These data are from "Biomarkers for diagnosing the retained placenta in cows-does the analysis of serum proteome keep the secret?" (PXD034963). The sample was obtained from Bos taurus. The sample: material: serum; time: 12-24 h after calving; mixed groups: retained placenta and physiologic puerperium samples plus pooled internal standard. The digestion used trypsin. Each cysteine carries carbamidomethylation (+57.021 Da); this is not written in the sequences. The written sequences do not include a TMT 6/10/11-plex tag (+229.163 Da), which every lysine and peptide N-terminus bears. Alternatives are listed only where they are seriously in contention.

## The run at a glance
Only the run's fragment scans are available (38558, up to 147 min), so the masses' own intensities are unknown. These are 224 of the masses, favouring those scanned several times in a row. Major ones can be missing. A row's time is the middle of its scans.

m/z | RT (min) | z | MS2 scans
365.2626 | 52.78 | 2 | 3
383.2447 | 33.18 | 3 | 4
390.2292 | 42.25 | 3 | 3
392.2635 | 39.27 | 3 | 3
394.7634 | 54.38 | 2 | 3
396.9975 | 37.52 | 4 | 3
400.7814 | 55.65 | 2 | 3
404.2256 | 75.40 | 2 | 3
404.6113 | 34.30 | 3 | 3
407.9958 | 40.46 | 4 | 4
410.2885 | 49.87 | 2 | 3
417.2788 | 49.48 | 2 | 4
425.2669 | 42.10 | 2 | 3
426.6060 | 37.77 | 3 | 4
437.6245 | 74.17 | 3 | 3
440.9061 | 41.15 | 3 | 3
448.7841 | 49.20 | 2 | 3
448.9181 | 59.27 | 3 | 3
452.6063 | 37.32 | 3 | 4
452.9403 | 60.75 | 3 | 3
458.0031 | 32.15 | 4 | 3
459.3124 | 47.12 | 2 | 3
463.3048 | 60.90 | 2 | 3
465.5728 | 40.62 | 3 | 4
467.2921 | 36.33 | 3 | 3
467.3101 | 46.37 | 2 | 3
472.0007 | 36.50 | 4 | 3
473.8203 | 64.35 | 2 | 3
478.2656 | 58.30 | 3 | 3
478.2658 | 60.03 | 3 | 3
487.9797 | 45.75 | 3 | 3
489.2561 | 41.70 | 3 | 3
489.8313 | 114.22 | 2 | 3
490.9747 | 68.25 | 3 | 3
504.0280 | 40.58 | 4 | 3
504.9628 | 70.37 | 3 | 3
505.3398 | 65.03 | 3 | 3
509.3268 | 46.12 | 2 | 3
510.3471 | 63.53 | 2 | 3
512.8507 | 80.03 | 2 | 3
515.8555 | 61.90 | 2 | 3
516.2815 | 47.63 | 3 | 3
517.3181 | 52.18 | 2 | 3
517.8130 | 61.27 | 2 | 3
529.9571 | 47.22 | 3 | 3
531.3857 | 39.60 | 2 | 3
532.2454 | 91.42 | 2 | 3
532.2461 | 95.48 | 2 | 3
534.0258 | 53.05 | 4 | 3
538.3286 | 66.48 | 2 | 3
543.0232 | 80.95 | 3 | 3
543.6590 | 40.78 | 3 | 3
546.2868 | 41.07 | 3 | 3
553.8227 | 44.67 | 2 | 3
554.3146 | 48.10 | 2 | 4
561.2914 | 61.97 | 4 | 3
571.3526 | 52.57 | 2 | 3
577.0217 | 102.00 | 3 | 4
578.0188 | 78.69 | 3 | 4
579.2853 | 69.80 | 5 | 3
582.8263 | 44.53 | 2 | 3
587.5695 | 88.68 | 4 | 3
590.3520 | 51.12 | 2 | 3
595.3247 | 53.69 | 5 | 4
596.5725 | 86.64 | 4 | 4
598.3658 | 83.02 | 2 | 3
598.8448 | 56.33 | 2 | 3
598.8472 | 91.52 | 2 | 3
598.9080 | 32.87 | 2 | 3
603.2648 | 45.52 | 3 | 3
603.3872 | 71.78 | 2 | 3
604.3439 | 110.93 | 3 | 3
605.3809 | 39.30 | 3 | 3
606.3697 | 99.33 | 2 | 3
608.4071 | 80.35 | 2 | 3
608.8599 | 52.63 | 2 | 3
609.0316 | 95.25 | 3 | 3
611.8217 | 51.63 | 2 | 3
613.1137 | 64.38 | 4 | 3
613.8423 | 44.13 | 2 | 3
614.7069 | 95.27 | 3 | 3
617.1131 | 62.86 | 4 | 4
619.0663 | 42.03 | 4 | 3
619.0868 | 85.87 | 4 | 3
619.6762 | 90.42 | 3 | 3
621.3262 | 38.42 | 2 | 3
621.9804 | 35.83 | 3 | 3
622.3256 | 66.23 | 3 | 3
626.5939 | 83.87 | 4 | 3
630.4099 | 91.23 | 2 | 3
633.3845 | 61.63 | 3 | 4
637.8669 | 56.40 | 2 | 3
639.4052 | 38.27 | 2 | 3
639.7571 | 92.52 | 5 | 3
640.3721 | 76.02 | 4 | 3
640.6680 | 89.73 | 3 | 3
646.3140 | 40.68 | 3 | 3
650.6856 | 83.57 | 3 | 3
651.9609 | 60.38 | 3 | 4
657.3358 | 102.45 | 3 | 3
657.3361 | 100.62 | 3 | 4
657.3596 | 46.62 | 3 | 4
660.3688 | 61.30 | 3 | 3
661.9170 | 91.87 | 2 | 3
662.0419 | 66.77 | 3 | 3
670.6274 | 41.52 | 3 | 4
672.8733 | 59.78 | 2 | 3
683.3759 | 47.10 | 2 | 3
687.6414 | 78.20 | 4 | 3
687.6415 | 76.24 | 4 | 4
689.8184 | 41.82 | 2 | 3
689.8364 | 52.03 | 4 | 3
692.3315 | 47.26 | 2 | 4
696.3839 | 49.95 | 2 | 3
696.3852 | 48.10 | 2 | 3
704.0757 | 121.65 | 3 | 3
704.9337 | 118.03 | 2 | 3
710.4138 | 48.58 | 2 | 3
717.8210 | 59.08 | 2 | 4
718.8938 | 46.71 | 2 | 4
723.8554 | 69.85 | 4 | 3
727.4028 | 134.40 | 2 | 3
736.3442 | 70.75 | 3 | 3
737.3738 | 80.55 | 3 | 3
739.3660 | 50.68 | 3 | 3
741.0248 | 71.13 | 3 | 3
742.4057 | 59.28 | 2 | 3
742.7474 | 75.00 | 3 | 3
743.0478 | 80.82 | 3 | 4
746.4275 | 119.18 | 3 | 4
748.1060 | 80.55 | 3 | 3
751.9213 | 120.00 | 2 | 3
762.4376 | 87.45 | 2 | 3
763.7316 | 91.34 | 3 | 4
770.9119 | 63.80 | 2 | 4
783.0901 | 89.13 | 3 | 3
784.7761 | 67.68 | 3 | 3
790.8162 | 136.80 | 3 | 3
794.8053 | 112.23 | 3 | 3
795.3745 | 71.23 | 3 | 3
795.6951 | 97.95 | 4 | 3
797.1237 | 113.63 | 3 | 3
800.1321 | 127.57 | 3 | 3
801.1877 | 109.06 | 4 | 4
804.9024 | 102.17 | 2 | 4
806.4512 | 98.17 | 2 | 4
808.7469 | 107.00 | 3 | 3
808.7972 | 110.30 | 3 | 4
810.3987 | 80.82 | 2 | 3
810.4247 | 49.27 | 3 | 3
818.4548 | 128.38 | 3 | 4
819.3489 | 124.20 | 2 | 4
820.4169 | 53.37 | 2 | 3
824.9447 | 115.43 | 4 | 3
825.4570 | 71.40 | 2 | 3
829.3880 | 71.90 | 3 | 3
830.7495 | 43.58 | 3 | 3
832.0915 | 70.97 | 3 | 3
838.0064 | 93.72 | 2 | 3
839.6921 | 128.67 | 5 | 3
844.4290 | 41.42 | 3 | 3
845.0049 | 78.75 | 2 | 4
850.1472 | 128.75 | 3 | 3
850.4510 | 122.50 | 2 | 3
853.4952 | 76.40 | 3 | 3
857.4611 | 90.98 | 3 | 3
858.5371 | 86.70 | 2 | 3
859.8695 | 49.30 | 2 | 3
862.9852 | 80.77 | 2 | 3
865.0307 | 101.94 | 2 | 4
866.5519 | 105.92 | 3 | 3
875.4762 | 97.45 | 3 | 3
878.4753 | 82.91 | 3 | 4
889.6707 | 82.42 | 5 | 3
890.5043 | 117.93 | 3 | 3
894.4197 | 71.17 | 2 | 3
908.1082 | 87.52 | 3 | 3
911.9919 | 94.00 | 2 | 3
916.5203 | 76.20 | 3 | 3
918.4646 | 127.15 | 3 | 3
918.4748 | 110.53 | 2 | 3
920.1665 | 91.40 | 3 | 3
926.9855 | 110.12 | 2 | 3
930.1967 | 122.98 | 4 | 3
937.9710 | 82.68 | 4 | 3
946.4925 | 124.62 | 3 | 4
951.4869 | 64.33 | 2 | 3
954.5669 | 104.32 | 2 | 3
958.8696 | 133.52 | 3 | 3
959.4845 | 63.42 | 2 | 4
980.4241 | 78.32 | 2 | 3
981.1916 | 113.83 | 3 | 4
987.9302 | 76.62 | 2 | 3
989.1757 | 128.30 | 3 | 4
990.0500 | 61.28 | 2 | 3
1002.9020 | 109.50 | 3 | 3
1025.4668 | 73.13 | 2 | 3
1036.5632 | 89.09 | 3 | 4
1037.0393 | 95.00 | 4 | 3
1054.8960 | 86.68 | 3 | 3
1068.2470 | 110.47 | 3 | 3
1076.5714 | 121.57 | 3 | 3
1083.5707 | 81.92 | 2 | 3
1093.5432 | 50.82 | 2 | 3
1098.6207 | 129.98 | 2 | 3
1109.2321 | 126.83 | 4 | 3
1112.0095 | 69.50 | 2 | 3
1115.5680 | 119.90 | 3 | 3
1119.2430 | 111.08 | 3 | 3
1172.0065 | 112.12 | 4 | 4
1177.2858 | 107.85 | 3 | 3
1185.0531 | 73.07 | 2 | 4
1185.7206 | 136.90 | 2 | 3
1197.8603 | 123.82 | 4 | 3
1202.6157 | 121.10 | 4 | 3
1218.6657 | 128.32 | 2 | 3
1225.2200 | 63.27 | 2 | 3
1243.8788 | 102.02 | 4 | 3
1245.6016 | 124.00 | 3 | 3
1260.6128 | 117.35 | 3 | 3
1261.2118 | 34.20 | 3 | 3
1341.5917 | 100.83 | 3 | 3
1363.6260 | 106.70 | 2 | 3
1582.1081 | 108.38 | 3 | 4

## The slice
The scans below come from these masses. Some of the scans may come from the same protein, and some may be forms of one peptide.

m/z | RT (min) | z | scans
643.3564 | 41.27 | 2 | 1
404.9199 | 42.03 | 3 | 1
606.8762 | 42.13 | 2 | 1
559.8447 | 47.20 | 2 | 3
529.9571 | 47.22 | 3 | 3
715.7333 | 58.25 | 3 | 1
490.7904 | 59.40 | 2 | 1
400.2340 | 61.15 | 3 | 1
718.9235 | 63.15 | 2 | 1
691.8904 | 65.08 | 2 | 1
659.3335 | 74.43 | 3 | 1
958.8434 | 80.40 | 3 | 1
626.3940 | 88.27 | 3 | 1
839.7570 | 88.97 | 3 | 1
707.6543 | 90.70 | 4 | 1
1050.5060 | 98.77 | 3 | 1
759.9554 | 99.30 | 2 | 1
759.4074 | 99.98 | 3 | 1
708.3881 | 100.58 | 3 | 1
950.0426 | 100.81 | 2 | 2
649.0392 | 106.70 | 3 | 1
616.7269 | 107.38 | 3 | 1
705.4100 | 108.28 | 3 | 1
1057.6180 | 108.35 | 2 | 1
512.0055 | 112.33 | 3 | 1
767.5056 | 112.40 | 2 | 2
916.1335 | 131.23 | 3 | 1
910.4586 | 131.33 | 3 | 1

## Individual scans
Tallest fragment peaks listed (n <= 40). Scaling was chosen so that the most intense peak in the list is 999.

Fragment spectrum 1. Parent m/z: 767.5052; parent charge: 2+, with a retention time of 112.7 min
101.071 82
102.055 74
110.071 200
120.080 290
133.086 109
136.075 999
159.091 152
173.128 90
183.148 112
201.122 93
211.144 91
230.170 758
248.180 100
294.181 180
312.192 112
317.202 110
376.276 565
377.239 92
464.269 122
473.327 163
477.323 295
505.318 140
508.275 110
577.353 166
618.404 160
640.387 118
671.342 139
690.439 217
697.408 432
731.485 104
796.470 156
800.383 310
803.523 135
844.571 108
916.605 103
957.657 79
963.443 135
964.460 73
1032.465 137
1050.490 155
Labelled peaks:
y1 +K: 376.276
y2 +E: 505.318
y3 +L: 618.404
y4 +I: 731.485
y5 +L: 844.571
y6 +L: 957.657
b1 +S: 317.202
b2 +F: 464.269
b3 +L: 577.353
b4 +L: 690.439
b5 +L: 803.523
b6 +I: 916.605
imm(E): 102.055
imm(F): 120.080
cleaved tag: 230.170
Peptide: SFLLLILEK - 0.99

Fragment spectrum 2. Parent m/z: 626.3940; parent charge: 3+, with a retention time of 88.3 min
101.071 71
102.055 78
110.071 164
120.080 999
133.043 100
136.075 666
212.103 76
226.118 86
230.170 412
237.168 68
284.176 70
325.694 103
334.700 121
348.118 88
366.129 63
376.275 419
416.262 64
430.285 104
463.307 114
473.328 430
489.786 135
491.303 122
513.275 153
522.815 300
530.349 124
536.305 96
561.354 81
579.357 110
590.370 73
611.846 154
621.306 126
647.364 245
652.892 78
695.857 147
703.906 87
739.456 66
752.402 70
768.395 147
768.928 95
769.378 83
Labelled peaks:
y1 +K: 376.275
y2 +P: 473.328
y2++: 237.168
b5++: 522.815
b6++ +L: 579.357
b7++ +F: 652.892
imm(F): 120.080
cleaved tag: 230.170
Peptide: KGWVDLFVPK at M+1 - 0.98

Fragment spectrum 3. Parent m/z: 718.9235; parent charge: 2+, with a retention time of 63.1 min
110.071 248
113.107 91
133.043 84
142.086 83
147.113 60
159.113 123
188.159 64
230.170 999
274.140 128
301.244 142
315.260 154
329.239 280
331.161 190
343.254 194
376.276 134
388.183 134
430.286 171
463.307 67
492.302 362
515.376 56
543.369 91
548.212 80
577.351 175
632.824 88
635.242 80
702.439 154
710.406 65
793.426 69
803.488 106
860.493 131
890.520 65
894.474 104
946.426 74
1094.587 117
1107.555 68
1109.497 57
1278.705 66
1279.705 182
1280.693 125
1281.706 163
Labelled peaks:
y1 +K: 376.276
y2 +S: 463.307
y3 +N: 577.351
y5 +TD: 793.426
y6 +T: 894.474
y8 +SI: 1094.587
b1 +L: 343.254
b2 +S: 430.286
b3 +I: 543.369
b6 +TTD: 860.493
a1: 315.260
a3: 515.376
precursor-NH3++: 710.406
cleaved tag: 230.170
Peptide: LSITTDNSK - 0.75 or none of these - 0.25

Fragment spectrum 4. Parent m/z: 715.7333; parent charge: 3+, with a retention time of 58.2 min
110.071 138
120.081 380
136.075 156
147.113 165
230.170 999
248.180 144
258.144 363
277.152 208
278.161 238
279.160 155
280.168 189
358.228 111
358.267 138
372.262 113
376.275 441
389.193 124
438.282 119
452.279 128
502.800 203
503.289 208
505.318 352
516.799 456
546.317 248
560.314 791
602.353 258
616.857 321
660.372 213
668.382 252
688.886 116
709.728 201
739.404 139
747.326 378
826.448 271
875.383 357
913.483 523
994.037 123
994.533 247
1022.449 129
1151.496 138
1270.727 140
Labelled peaks:
y1 +K: 376.275
y2 +E: 505.318
y3 +Y: 668.382
y5 +GT: 826.448
y6 +S: 913.483
b3++ +KGV: 372.262
b4++ +C: 452.279
b5++ +E: 516.799
b6++ +S: 560.314
b7++ +I: 616.857
b8++ +S: 660.372
b9++ +G: 688.886
b10++ +T: 739.404
y1-H2O: 358.267
precursor-H2O+++: 709.728
int. ISG: 258.144
imm(Y): 136.075
cleaved tag: 230.170
Peptide: KGVCESISGTYEK - 0.99

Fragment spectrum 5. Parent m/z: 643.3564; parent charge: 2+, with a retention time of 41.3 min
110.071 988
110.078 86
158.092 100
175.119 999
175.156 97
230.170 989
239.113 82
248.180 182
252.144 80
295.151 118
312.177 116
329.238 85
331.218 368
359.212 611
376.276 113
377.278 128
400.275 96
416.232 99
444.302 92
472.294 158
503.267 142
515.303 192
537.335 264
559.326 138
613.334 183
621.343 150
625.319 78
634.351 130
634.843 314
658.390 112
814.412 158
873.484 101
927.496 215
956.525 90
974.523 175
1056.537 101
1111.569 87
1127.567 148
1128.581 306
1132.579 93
Labelled peaks:
y1 +R: 175.119
y2 +H: 312.177
y7: 814.412
y8 +I: 927.496
b1 +E: 359.212
b2 +I: 472.294
b3 +S: 559.326
b4 +V: 658.390
b6 +TN: 873.484
b7 +T: 974.523
y1-NH3: 158.092
y2-NH3: 295.151
b7-H2O: 956.525
a1: 331.218
a2: 444.302
precursor-H2O++: 634.351
precursor-NH3++: 634.843
int. TH: 239.113
imm(H): 110.071
cleaved tag: 230.170
Peptide: EISVTNTHR - 0.99

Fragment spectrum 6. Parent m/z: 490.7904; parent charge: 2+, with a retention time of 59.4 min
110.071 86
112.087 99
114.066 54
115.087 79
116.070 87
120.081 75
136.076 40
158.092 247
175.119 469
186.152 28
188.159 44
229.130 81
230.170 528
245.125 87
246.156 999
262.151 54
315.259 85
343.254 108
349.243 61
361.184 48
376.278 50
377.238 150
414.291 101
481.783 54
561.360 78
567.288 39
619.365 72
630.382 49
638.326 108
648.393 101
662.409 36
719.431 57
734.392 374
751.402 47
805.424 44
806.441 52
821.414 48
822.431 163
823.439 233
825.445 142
Labelled peaks:
y1 +R: 175.119
y2 +S: 262.151
y5 +FSA: 567.288
y6 +A: 638.326
b1 +I: 343.254
b2 +A: 414.291
b3 +F: 561.360
b4 +S: 648.393
b5 +A: 719.431
y1-NH3: 158.092
y2-NH3: 245.125
b4-H2O: 630.382
a1: 315.259
precursor-H2O++: 481.783
imm(R-NH3): 112.087
imm(F): 120.081
cleaved tag: 230.170
Peptide: IAFSASR - 0.99

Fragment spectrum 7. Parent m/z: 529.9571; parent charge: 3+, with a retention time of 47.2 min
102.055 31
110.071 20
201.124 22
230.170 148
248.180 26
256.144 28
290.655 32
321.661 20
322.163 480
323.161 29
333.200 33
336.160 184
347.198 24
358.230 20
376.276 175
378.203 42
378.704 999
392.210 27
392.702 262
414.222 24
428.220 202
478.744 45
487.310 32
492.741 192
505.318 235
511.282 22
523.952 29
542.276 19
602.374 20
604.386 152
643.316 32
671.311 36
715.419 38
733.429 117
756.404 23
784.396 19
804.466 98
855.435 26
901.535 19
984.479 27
Labelled peaks: nothing assigned
Peptide: none found

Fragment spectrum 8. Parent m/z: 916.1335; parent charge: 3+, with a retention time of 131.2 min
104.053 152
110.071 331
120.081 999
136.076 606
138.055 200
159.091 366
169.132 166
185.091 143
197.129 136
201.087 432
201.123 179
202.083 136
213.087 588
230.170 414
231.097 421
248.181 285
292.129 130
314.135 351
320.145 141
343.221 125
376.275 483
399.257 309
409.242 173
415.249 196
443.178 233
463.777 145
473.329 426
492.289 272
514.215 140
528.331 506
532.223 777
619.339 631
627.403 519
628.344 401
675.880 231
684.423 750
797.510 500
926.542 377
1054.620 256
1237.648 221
Labelled peaks:
y3 +TEA: 320.145
y5 +PD: 532.223
b2 +NA: 415.249
b3 +L: 528.331
b4 +V: 627.403
b5 +G: 684.423
b6 +I: 797.510
b7 +E: 926.542
b9 +GA: 1054.620
y2-H2O: 201.087
y5-H2O: 514.215
int. PD-CO: 185.091
int. SI: 201.123
int. NS: 202.083
int. PD: 213.087
int. TE: 231.097
int. FSG: 292.129
int. PDT: 314.135
int. PDTE: 443.178
imm(M): 104.053
imm(F): 120.081
cleaved tag: 230.170
Peptide: NALVGIEGANSIFSGFM(ox)LFPDTEA at M+1 - 0.90

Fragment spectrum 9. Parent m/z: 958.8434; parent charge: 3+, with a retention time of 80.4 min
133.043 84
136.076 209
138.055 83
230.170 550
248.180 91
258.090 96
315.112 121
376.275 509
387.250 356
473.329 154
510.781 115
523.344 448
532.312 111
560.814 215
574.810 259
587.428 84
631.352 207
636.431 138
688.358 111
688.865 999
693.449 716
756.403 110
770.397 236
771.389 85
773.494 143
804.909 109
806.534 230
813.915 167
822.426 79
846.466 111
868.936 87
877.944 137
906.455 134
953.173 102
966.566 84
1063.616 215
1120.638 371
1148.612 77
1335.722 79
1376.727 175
Labelled peaks:
y1 +K: 376.275
y2 +F: 523.344
y3 +L: 636.431
y4 +G: 693.449
y5 +L: 806.534
y6 +C: 966.566
y7 +P: 1063.616
y7++: 532.312
y8 +G: 1120.638
y10 +SQ: 1335.722
b1 +K: 587.428
b3 +AD: 773.494
b3++: 387.250
b5++ +SC: 510.781
b6 +Q: 1148.612
b6++: 574.810
b7++ +L: 631.352
b8 +D: 1376.727
b8++: 688.865
b9++ +Y: 770.397
b10++ +S: 813.915
b11++ +Q: 877.944
b12++ +G: 906.455
b10-H2O++: 804.909
b11-H2O++: 868.936
precursor-NH3+++: 953.173
int. PC: 258.090
int. GPC: 315.112
imm(C(cam)): 133.043
imm(Y): 136.076
cleaved tag: 230.170
Peptide: KADSCQLDYSQGPCLGLFK - 0.99

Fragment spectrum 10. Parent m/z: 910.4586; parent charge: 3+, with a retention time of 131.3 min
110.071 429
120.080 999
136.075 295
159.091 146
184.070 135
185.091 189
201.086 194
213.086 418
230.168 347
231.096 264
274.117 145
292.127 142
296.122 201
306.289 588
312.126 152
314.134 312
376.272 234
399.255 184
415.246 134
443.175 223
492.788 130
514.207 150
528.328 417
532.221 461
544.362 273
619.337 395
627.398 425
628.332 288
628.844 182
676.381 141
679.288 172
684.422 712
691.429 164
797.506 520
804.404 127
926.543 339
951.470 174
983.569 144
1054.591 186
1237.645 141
Labelled peaks:
y5: 532.221
y6 +F: 679.288
b2 +NA: 415.246
b3 +L: 528.328
b4 +V: 627.398
b5 +G: 684.422
b6 +I: 797.506
b7 +E: 926.543
b8 +G: 983.569
b9 +A: 1054.591
y2-H2O: 201.086
y5-H2O: 514.207
b11-H2O: 1237.645
int. PD-CO: 185.091
int. PD: 213.086
int. TE: 231.096
int. FSG-H2O: 274.117
int. FSG: 292.127
int. PDT-H2O: 296.122
int. PDT: 314.134
int. PDTE: 443.175
imm(F): 120.080
cleaved tag: 230.168
Peptide: NALVGIEGANSIFSGFMLFPDTEA - 0.90

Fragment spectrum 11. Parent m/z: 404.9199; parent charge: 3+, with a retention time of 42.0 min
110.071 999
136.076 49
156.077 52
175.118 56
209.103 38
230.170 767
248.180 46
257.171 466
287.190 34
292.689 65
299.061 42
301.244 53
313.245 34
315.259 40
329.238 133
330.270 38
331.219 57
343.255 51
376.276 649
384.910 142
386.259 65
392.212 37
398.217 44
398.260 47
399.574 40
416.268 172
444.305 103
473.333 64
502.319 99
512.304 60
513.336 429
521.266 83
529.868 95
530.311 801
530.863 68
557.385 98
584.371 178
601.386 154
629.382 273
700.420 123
Labelled peaks:
y1 +K: 376.276
y2 +H: 513.336
y2++: 257.171
y3 +A: 584.371
y3++: 292.689
b1 +V: 329.238
b2 +S: 416.268
b3 +N: 530.311
b4 +V: 629.382
b5 +A: 700.420
b2-H2O: 398.260
b3-H2O: 512.304
a1: 301.244
a3: 502.319
a4: 601.386
int. AH: 209.103
imm(H): 110.071
cleaved tag: 230.170
Peptide: VSNVAHK - 0.99

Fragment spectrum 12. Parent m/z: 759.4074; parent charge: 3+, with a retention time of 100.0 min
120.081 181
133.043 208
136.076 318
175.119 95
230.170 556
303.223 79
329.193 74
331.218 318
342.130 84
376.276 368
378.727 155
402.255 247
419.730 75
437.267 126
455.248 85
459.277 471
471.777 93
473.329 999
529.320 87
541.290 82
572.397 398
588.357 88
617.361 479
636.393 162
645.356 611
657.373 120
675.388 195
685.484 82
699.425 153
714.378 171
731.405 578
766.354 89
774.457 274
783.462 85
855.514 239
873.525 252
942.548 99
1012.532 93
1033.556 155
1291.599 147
Labelled peaks:
y1 +R: 175.119
y8++: 588.357
b1 +T: 331.218
b2 +Q: 459.277
a1: 303.223
cleaved tag: 230.170
Peptide: TQEAPEESSESALRKR - 0.25 or EVALGVGIP(ox)EDAIFTMPDR at M+1 - 0.10 or EVALGVGIPEDAIFTM(ox)PDR at M+1 - 0.05 or none of these - 0.60

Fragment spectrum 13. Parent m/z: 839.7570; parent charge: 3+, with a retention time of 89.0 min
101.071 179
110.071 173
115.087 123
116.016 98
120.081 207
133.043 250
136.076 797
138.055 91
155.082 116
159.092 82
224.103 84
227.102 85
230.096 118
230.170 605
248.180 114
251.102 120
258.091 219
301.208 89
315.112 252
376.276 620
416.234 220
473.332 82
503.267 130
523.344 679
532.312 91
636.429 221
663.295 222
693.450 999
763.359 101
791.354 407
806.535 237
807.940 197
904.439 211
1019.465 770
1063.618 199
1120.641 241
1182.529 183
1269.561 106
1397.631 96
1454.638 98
Compared with scan 9, this peptide measures about 357.26 Da lighter. Shared peaks include scan 9's y1, y2, y3, y4, y5, y7, y7++ and y8. Shifted by that mass: that scan's b3 to 416.234 (b2 here), b6 to 791.354 (b5 here), b8 to 1019.465 (b7 here).
Labelled peaks:
y1 +K: 376.276
y2 +F: 523.344
y3 +L: 636.429
y4 +G: 693.450
y5 +L: 806.535
y7 +PC: 1063.618
y7++: 532.312
y8 +G: 1120.641
b1 +A: 301.208
b2 +D: 416.234
b3 +S: 503.267
b4 +C: 663.295
b5 +Q: 791.354
b6 +L: 904.439
b7 +D: 1019.465
b8 +Y: 1182.529
b9 +S: 1269.561
b10 +Q: 1397.631
b11 +G: 1454.638
a5: 763.359
int. GP: 155.082
int. PC-CO: 230.096
int. YS: 251.102
int. PC: 258.091
int. GPC: 315.112
imm(Q): 101.071
imm(F): 120.081
imm(C(cam)): 133.043
imm(Y): 136.076
cleaved tag: 230.170
Peptide: ADSCQLDYSQGPCLGLFK - 0.99

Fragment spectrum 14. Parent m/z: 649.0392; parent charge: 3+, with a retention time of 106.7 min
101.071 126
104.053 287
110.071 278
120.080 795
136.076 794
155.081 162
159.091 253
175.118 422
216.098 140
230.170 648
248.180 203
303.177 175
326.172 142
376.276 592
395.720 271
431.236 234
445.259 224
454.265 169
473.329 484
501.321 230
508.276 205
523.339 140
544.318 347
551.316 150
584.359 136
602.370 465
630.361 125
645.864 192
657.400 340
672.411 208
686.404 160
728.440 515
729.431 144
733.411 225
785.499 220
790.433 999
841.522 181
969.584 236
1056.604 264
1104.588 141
Labelled peaks:
y1 +R: 175.118
y3 +GA: 303.177
y4 +Q: 431.236
y5 +L: 544.318
y6 +L: 657.400
y7 +A: 728.440
y8 +L: 841.522
y10 +GA: 969.584
y11 +S: 1056.604
b3 +SAL: 501.321
b4 +T: 602.370
b5 +M: 733.411
b6 +G: 790.433
b10: 1104.588
b4-H2O: 584.359
a3: 473.329
int. SGA: 216.098
imm(Q): 101.071
imm(M): 104.053
cleaved tag: 230.170
Peptide: SALTMGVSGALALLQGAR - 0.99

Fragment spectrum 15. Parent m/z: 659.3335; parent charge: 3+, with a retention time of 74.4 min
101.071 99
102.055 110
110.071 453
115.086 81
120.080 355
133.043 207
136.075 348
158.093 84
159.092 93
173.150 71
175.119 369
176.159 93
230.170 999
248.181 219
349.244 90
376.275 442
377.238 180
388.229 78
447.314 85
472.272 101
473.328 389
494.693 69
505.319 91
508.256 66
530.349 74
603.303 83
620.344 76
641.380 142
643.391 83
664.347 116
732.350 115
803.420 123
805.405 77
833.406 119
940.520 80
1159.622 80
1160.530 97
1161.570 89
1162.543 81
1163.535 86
Labelled peaks:
y1 +R: 175.119
y4 +AAA: 388.229
y7 +AAL: 643.391
y8 +C: 803.420
b3 +NAG: 472.272
b4 +M: 603.303
b5 +E: 732.350
b6 +T: 833.406
y1-NH3: 158.093
a6: 805.405
imm(E): 102.055
imm(C(cam)): 133.043
cleaved tag: 230.170
Peptide: NAGMETPSGVCAALAAAR - 0.90

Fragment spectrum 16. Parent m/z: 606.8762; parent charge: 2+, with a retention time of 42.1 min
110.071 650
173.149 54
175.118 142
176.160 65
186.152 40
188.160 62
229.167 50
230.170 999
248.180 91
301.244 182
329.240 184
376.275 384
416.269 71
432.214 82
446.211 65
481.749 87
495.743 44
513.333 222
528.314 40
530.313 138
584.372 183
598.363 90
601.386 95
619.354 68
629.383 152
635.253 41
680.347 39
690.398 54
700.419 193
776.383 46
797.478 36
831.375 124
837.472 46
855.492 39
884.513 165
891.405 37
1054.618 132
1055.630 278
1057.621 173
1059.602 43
The same neutral mass as scan 11, at another charge and at about the same time. Shared peaks include that scan's b1, b2, b3, b4, b5, y1, y2 and y3.
Labelled peaks:
y1 +K: 376.275
y2 +H: 513.333
y3 +A: 584.372
y5 +NV: 797.478
y6 +S: 884.513
b1 +V: 329.240
b2 +S: 416.269
b3 +N: 530.313
b4 +V: 629.383
b5 +A: 700.419
b6 +H: 837.472
a1: 301.244
a4: 601.386
precursor-NH3++: 598.363
imm(H): 110.071
cleaved tag: 230.170
Peptide: VSNVAHK - 0.99

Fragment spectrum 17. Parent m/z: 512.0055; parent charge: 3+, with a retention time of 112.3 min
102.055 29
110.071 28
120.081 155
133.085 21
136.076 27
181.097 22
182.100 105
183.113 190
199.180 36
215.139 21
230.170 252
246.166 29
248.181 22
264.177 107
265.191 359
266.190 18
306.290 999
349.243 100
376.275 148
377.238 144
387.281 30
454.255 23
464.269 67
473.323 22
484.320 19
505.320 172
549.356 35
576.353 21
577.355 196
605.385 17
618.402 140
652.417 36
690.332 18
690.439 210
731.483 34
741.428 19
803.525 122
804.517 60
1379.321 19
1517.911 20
The same neutral mass as scan 1, in a different charge state and at about the same time. Shared peaks include that scan's b2, b3, b4, b5, y1, y2, y3 and y4.
Labelled peaks:
y1 +K: 376.275
y2 +E: 505.320
y3 +L: 618.402
y4 +I: 731.483
b2 +SF: 464.269
b3 +L: 577.355
b4 +L: 690.439
b5 +L: 803.525
a3: 549.356
imm(E): 102.055
imm(F): 120.081
cleaved tag: 230.170
Peptide: SFLLLILEK - 0.95

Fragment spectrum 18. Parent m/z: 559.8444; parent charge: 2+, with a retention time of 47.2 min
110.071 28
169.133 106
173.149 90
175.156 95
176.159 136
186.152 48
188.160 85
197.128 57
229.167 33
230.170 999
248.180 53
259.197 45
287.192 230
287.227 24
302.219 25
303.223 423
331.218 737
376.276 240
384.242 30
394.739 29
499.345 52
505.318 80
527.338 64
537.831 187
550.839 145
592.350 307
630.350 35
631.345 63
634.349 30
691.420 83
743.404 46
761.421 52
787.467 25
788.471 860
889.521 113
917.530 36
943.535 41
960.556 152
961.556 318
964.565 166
Labelled peaks: nothing assigned
Peptide: not identified

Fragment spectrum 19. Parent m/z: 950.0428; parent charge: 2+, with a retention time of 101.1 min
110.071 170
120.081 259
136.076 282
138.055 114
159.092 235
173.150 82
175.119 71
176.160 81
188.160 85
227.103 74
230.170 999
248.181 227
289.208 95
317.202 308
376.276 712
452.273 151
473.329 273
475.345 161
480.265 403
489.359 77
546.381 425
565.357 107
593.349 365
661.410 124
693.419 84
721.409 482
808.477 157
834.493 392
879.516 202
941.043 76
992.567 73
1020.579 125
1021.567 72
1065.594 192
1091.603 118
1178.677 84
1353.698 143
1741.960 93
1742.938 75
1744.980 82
Labelled peaks:
y1 +K: 376.276
y2 +V: 475.345
y3 +A: 546.381
y4 +D: 661.410
y5 +F: 808.477
y6 +A: 879.516
y7 +W: 1065.594
y8 +L: 1178.677
b1 +S: 317.202
b2 +Y: 480.265
b3 +I: 593.349
b4 +Q: 721.409
b5 +L: 834.493
b6 +W: 1020.579
b7 +A: 1091.603
b9 +FD: 1353.698
a1: 289.208
a2: 452.273
a3: 565.357
precursor-H2O++: 941.043
imm(F): 120.081
imm(Y): 136.076
imm(W): 159.092
cleaved tag: 230.170
Peptide: SYIQLWAFDAVK - 0.99

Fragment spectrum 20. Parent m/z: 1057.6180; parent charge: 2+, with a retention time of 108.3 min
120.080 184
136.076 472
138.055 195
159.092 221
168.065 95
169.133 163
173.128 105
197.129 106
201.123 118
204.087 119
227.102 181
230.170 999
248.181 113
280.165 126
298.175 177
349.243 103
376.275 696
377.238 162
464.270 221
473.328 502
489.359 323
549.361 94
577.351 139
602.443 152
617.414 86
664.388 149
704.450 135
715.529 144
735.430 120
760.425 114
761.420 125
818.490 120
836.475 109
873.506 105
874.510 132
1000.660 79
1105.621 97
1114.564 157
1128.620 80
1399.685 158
Labelled peaks:
y1 +K: 376.275
y2 +L: 489.359
y3 +L: 602.443
y4 +I: 715.529
y7 +LGD: 1000.660
b1 +F: 377.238
b2 +S: 464.270
b3 +I: 577.351
b4 +S: 664.388
b5 +A: 735.430
b6 +T: 836.475
b8 +YD: 1114.564
b11 +LGD: 1399.685
y12-H2O++: 760.425
a1: 349.243
a3: 549.361
int. SI-CO: 173.128
int. SI: 201.123
imm(F): 120.080
imm(Y): 136.076
cleaved tag: 230.170
Peptide: FSISATYDLGDILLK - 0.90

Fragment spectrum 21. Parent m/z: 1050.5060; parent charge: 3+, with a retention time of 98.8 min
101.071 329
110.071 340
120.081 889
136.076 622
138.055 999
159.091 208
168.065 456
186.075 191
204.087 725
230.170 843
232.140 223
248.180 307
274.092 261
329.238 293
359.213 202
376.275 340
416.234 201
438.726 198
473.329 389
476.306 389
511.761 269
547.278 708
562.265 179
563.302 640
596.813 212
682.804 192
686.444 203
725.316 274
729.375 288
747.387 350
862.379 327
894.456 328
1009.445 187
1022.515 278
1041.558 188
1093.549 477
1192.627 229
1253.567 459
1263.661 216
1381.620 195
Labelled peaks:
y2 +GR: 232.140
y6: 725.316
y7 +H: 862.379
y8 +F: 1009.445
y10 +PF: 1253.567
y11 +Q: 1381.620
b1 +E: 359.213
b2 +G: 416.234
b3 +F: 563.302
b5 +PS: 747.387
b6 +F: 894.456
b7 +Q: 1022.515
b8 +A: 1093.549
b9 +V: 1192.627
b10 +A: 1263.661
y11-NH3++: 682.804
b5-H2O: 729.375
imm(Q): 101.071
imm(H): 110.071
imm(F): 120.081
imm(Y): 136.076
cleaved tag: 230.170
Peptide: EGFPSFQAVAYLNDQPFFHYNSEGR - 0.99

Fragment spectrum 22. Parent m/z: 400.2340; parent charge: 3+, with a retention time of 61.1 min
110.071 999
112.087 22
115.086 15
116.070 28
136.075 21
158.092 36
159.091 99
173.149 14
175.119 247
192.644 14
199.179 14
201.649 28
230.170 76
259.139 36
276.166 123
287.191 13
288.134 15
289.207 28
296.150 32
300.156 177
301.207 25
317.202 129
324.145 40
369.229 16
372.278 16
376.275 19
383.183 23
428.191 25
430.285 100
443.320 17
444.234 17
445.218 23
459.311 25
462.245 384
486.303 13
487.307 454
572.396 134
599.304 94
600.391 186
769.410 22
Labelled peaks:
y1 +R: 175.119
y2 +T: 276.166
y3 +W: 462.245
y4 +H: 599.304
y4++: 300.156
y6 +GL: 769.410
b1 +S: 317.202
b2 +I: 430.285
b3 +G: 487.307
b4 +L: 600.391
b5++ +H: 369.229
y1-NH3: 158.092
y2-NH3: 259.139
y3-H2O: 444.234
y3-NH3: 445.218
a1: 289.207
a3: 459.311
a4: 572.396
int. WT: 288.134
int. HW-CO: 296.150
int. HW: 324.145
imm(H): 110.071
imm(R-NH3): 112.087
imm(W): 159.091
cleaved tag: 230.170
Peptide: SIGLHWTR - 0.99

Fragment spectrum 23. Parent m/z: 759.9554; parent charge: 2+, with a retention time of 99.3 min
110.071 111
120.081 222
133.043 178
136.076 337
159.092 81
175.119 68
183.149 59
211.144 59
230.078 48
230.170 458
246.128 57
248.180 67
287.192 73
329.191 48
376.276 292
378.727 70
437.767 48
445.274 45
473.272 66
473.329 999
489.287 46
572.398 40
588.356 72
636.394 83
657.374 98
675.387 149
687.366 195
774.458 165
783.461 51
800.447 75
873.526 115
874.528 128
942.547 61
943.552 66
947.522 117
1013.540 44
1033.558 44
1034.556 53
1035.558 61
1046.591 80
Labelled peaks:
y1 +K: 376.276
y2 +P: 473.329
y3 +V: 572.398
b1 +G: 287.192
b2 +W: 473.272
b4 +VD: 687.366
b5 +L: 800.447
b6 +F: 947.522
b7 +V: 1046.591
a2: 445.274
imm(F): 120.081
imm(W): 159.092
cleaved tag: 230.170
Peptide: GWVDLFVPK - 0.99

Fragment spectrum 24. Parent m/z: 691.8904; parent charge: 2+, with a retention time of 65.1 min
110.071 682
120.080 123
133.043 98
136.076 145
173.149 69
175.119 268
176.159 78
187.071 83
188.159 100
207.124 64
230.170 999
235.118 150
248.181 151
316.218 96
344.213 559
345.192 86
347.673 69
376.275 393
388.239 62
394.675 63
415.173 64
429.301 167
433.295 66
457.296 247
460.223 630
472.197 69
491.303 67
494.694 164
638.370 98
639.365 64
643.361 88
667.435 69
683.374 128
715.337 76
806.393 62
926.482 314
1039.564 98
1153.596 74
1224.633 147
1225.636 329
Labelled peaks:
y1 +R: 175.119
y8: 926.482
y9 +L: 1039.564
b1 +N: 344.213
b2 +L: 457.296
b4 +PI: 667.435
y3-NH3: 415.173
y4-NH3: 472.197
a1: 316.218
a2: 429.301
precursor-NH3++: 683.374
imm(C(cam)): 133.043
cleaved tag: 230.170
Peptide: NLPIVQGPCR - 0.70 or none of these - 0.30

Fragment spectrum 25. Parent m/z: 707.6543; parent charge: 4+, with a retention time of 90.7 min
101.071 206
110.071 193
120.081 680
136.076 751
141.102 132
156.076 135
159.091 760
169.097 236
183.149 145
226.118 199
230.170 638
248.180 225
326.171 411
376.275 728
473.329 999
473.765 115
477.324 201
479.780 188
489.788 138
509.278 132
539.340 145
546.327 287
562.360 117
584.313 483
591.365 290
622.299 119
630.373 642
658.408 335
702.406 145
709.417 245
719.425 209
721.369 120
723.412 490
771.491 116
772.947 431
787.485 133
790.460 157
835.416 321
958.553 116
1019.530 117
Labelled peaks:
y1 +K: 376.275
y2 +T: 477.324
y3 +N: 591.365
y4 +Q: 719.425
y5 +A: 790.460
y7 +PA: 958.553
y7++: 479.780
b4++: 489.788
b5++ +I: 546.327
b7++ +PA: 630.373
b8++ +W: 723.412
b9++ +V: 772.947
int. PA-CO: 141.102
int. PA: 169.097
int. PLD: 326.171
imm(Q): 101.071
imm(F): 120.081
imm(W): 159.091
cleaved tag: 230.170
Peptide: FDKEIPAWVPLDPAAQNTK - 0.99

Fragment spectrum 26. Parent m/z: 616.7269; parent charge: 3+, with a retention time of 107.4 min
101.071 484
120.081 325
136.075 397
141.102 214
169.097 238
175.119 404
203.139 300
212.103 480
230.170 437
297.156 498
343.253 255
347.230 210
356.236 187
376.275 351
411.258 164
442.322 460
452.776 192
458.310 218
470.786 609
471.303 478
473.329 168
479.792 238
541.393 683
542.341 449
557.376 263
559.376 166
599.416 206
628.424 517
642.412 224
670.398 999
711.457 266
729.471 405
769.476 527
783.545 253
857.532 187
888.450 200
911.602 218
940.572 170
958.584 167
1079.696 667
Labelled peaks:
y1 +R: 175.119
y4 +AVL: 458.310
y5 +V: 557.376
y7 +LL: 783.545
y8 +Q: 911.602
y10 +PA: 1079.696
b1 +L: 343.253
b4 +GAA: 542.341
b5 +Q: 670.398
b6 +V: 769.476
a5: 642.412
int. PAQ: 297.156
imm(Q): 101.071
cleaved tag: 230.170
Peptide: LGAAQVPAQLLVAVLR - 0.99

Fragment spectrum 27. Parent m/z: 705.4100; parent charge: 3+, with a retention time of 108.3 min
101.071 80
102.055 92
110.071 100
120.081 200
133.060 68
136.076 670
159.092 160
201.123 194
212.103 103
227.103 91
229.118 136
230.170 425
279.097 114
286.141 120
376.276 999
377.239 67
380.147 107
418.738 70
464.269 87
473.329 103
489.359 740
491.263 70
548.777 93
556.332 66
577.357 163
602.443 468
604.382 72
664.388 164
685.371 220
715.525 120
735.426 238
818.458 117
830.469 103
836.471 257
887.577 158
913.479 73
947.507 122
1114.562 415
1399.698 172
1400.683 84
The same neutral mass as scan 20, at another charge and at about the same time. Shared peaks include that scan's b5, b6, b8, b11, y1, y2, y3 and y4.
Labelled peaks:
y1 +K: 376.276
y2 +L: 489.359
y3 +L: 602.443
y4 +I: 715.525
y6 +GD: 887.577
b1 +F: 377.239
b2 +S: 464.269
b3 +I: 577.357
b4 +S: 664.388
b5 +A: 735.426
b6 +T: 836.471
b8 +YD: 1114.562
b11 +LGD: 1399.698
b6-H2O: 818.458
int. SI: 201.123
int. DL: 229.118
int. YD: 279.097
int. DLG: 286.141
int. TYD: 380.147
imm(F): 120.081
imm(Y): 136.076
cleaved tag: 230.170
Peptide: FSISATYDLGDILLK - 0.99

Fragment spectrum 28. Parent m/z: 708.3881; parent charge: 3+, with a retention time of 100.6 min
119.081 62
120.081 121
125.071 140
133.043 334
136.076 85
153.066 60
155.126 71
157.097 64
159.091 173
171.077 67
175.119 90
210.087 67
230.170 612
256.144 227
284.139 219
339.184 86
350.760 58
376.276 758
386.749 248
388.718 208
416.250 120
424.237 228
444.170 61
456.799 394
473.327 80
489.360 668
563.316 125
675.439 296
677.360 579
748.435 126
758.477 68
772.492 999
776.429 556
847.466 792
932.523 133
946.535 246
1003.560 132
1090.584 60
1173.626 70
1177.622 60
Labelled peaks:
y1 +K: 376.276
y2 +L: 489.360
y3 +W: 675.439
y4 +P: 772.492
y4++: 386.749
y5 +C: 932.523
y8 +GST: 1177.622
b1 +W: 416.250
b2 +F: 563.316
b3 +N: 677.360
b4 +V: 776.429
b5 +A: 847.466
b6 +V: 946.535
b7 +G: 1003.560
b8 +S: 1090.584
b9-H2O: 1173.626
a4: 748.435
int. VG: 157.097
int. PW-CO: 256.144
int. PW: 284.139
int. CPW: 444.170
imm(F): 120.081
imm(C(cam)): 133.043
imm(W): 159.091
cleaved tag: 230.170
Peptide: WFNVAVGSTCPWLK - 0.99

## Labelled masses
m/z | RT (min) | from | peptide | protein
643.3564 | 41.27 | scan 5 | EISVTNTHR | AMBP
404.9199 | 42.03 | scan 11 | VSNVAHK | SERPINA7
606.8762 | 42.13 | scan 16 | VSNVAHK | SERPINA7
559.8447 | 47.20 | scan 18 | no label | -
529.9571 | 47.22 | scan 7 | no label | -
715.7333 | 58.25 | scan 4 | KGVCESISGTYEK | AMBP
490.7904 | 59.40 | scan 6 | IAFSASR | C1QB
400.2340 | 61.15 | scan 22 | SIGLHWTR | AZGP1
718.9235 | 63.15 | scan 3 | LSITTDNSK (uncertain) | -
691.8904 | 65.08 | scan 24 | NLPIVQGPCR (uncertain) | AMBP, if the peptide is right
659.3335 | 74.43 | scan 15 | NAGMETPSGVCAALAAAR | CD14
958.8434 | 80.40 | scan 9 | KADSCQLDYSQGPCLGLFK | AMBP
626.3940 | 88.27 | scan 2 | KGWVDLFVPK at M+1 | SERPINA7
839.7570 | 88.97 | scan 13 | ADSCQLDYSQGPCLGLFK | AMBP
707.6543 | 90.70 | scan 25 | FDKEIPAWVPLDPAAQNTK | AZGP1
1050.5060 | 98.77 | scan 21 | EGFPSFQAVAYLNDQPFFHYNSEGR | AZGP1
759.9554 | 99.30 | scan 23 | GWVDLFVPK | SERPINA7
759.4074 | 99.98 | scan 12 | TQEAPEESSESALRKR (only a guess) | -
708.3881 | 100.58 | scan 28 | WFNVAVGSTCPWLK | AMBP
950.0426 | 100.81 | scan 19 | SYIQLWAFDAVK | AMBP
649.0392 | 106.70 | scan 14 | SALTMGVSGALALLQGAR | CD14
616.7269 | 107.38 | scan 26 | LGAAQVPAQLLVAVLR | CD14
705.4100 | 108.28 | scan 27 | FSISATYDLGDILLK | SERPINA7
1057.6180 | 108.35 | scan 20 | FSISATYDLGDILLK | SERPINA7
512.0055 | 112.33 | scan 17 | SFLLLILEK | SERPINA7
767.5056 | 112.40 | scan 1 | SFLLLILEK | SERPINA7
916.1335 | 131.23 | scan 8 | NALVGIEGANSIFSGFM(ox)LFPDTEA at M+1 | C1QB
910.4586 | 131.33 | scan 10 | NALVGIEGANSIFSGFMLFPDTEA | C1QB

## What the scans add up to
- Scans 1, 2, 11, 16, 17, 20, 23 and 27: 5 peptides of Thyroxine-binding globulin (SERPINA7, Q9TT36). These scans cover residues 296-320, 344-350 and 386-394 of its 411 residues.
- Scans 4, 5, 9, 13, 19 and 28: 6 peptides of Protein AMBP (AMBP, P00978). These scans cover residues 44-57, 78-86, 88-100, 227-245 and 298-309 of its 352 residues. Scan 24 may belong here too.
- Scans 6, 8 and 10: 2 peptides of Complement C1q subcomponent subunit B (C1QB, Q2KIV9). These scans cover residues 116-122 and 224-247 of its 247 residues.
- Scans 14, 15 and 26: 3 peptides of Monocyte differentiation antigen CD14 (CD14, Q95122). These scans cover residues 95-110, 230-247 and 353-370 of its 373 residues.
- Scans 21, 22 and 25: 3 peptides of Zinc-alpha-2-glycoprotein (AZGP1, Q3ZCH5). These scans cover residues 39-63, 144-162 and 231-238 of its 299 residues.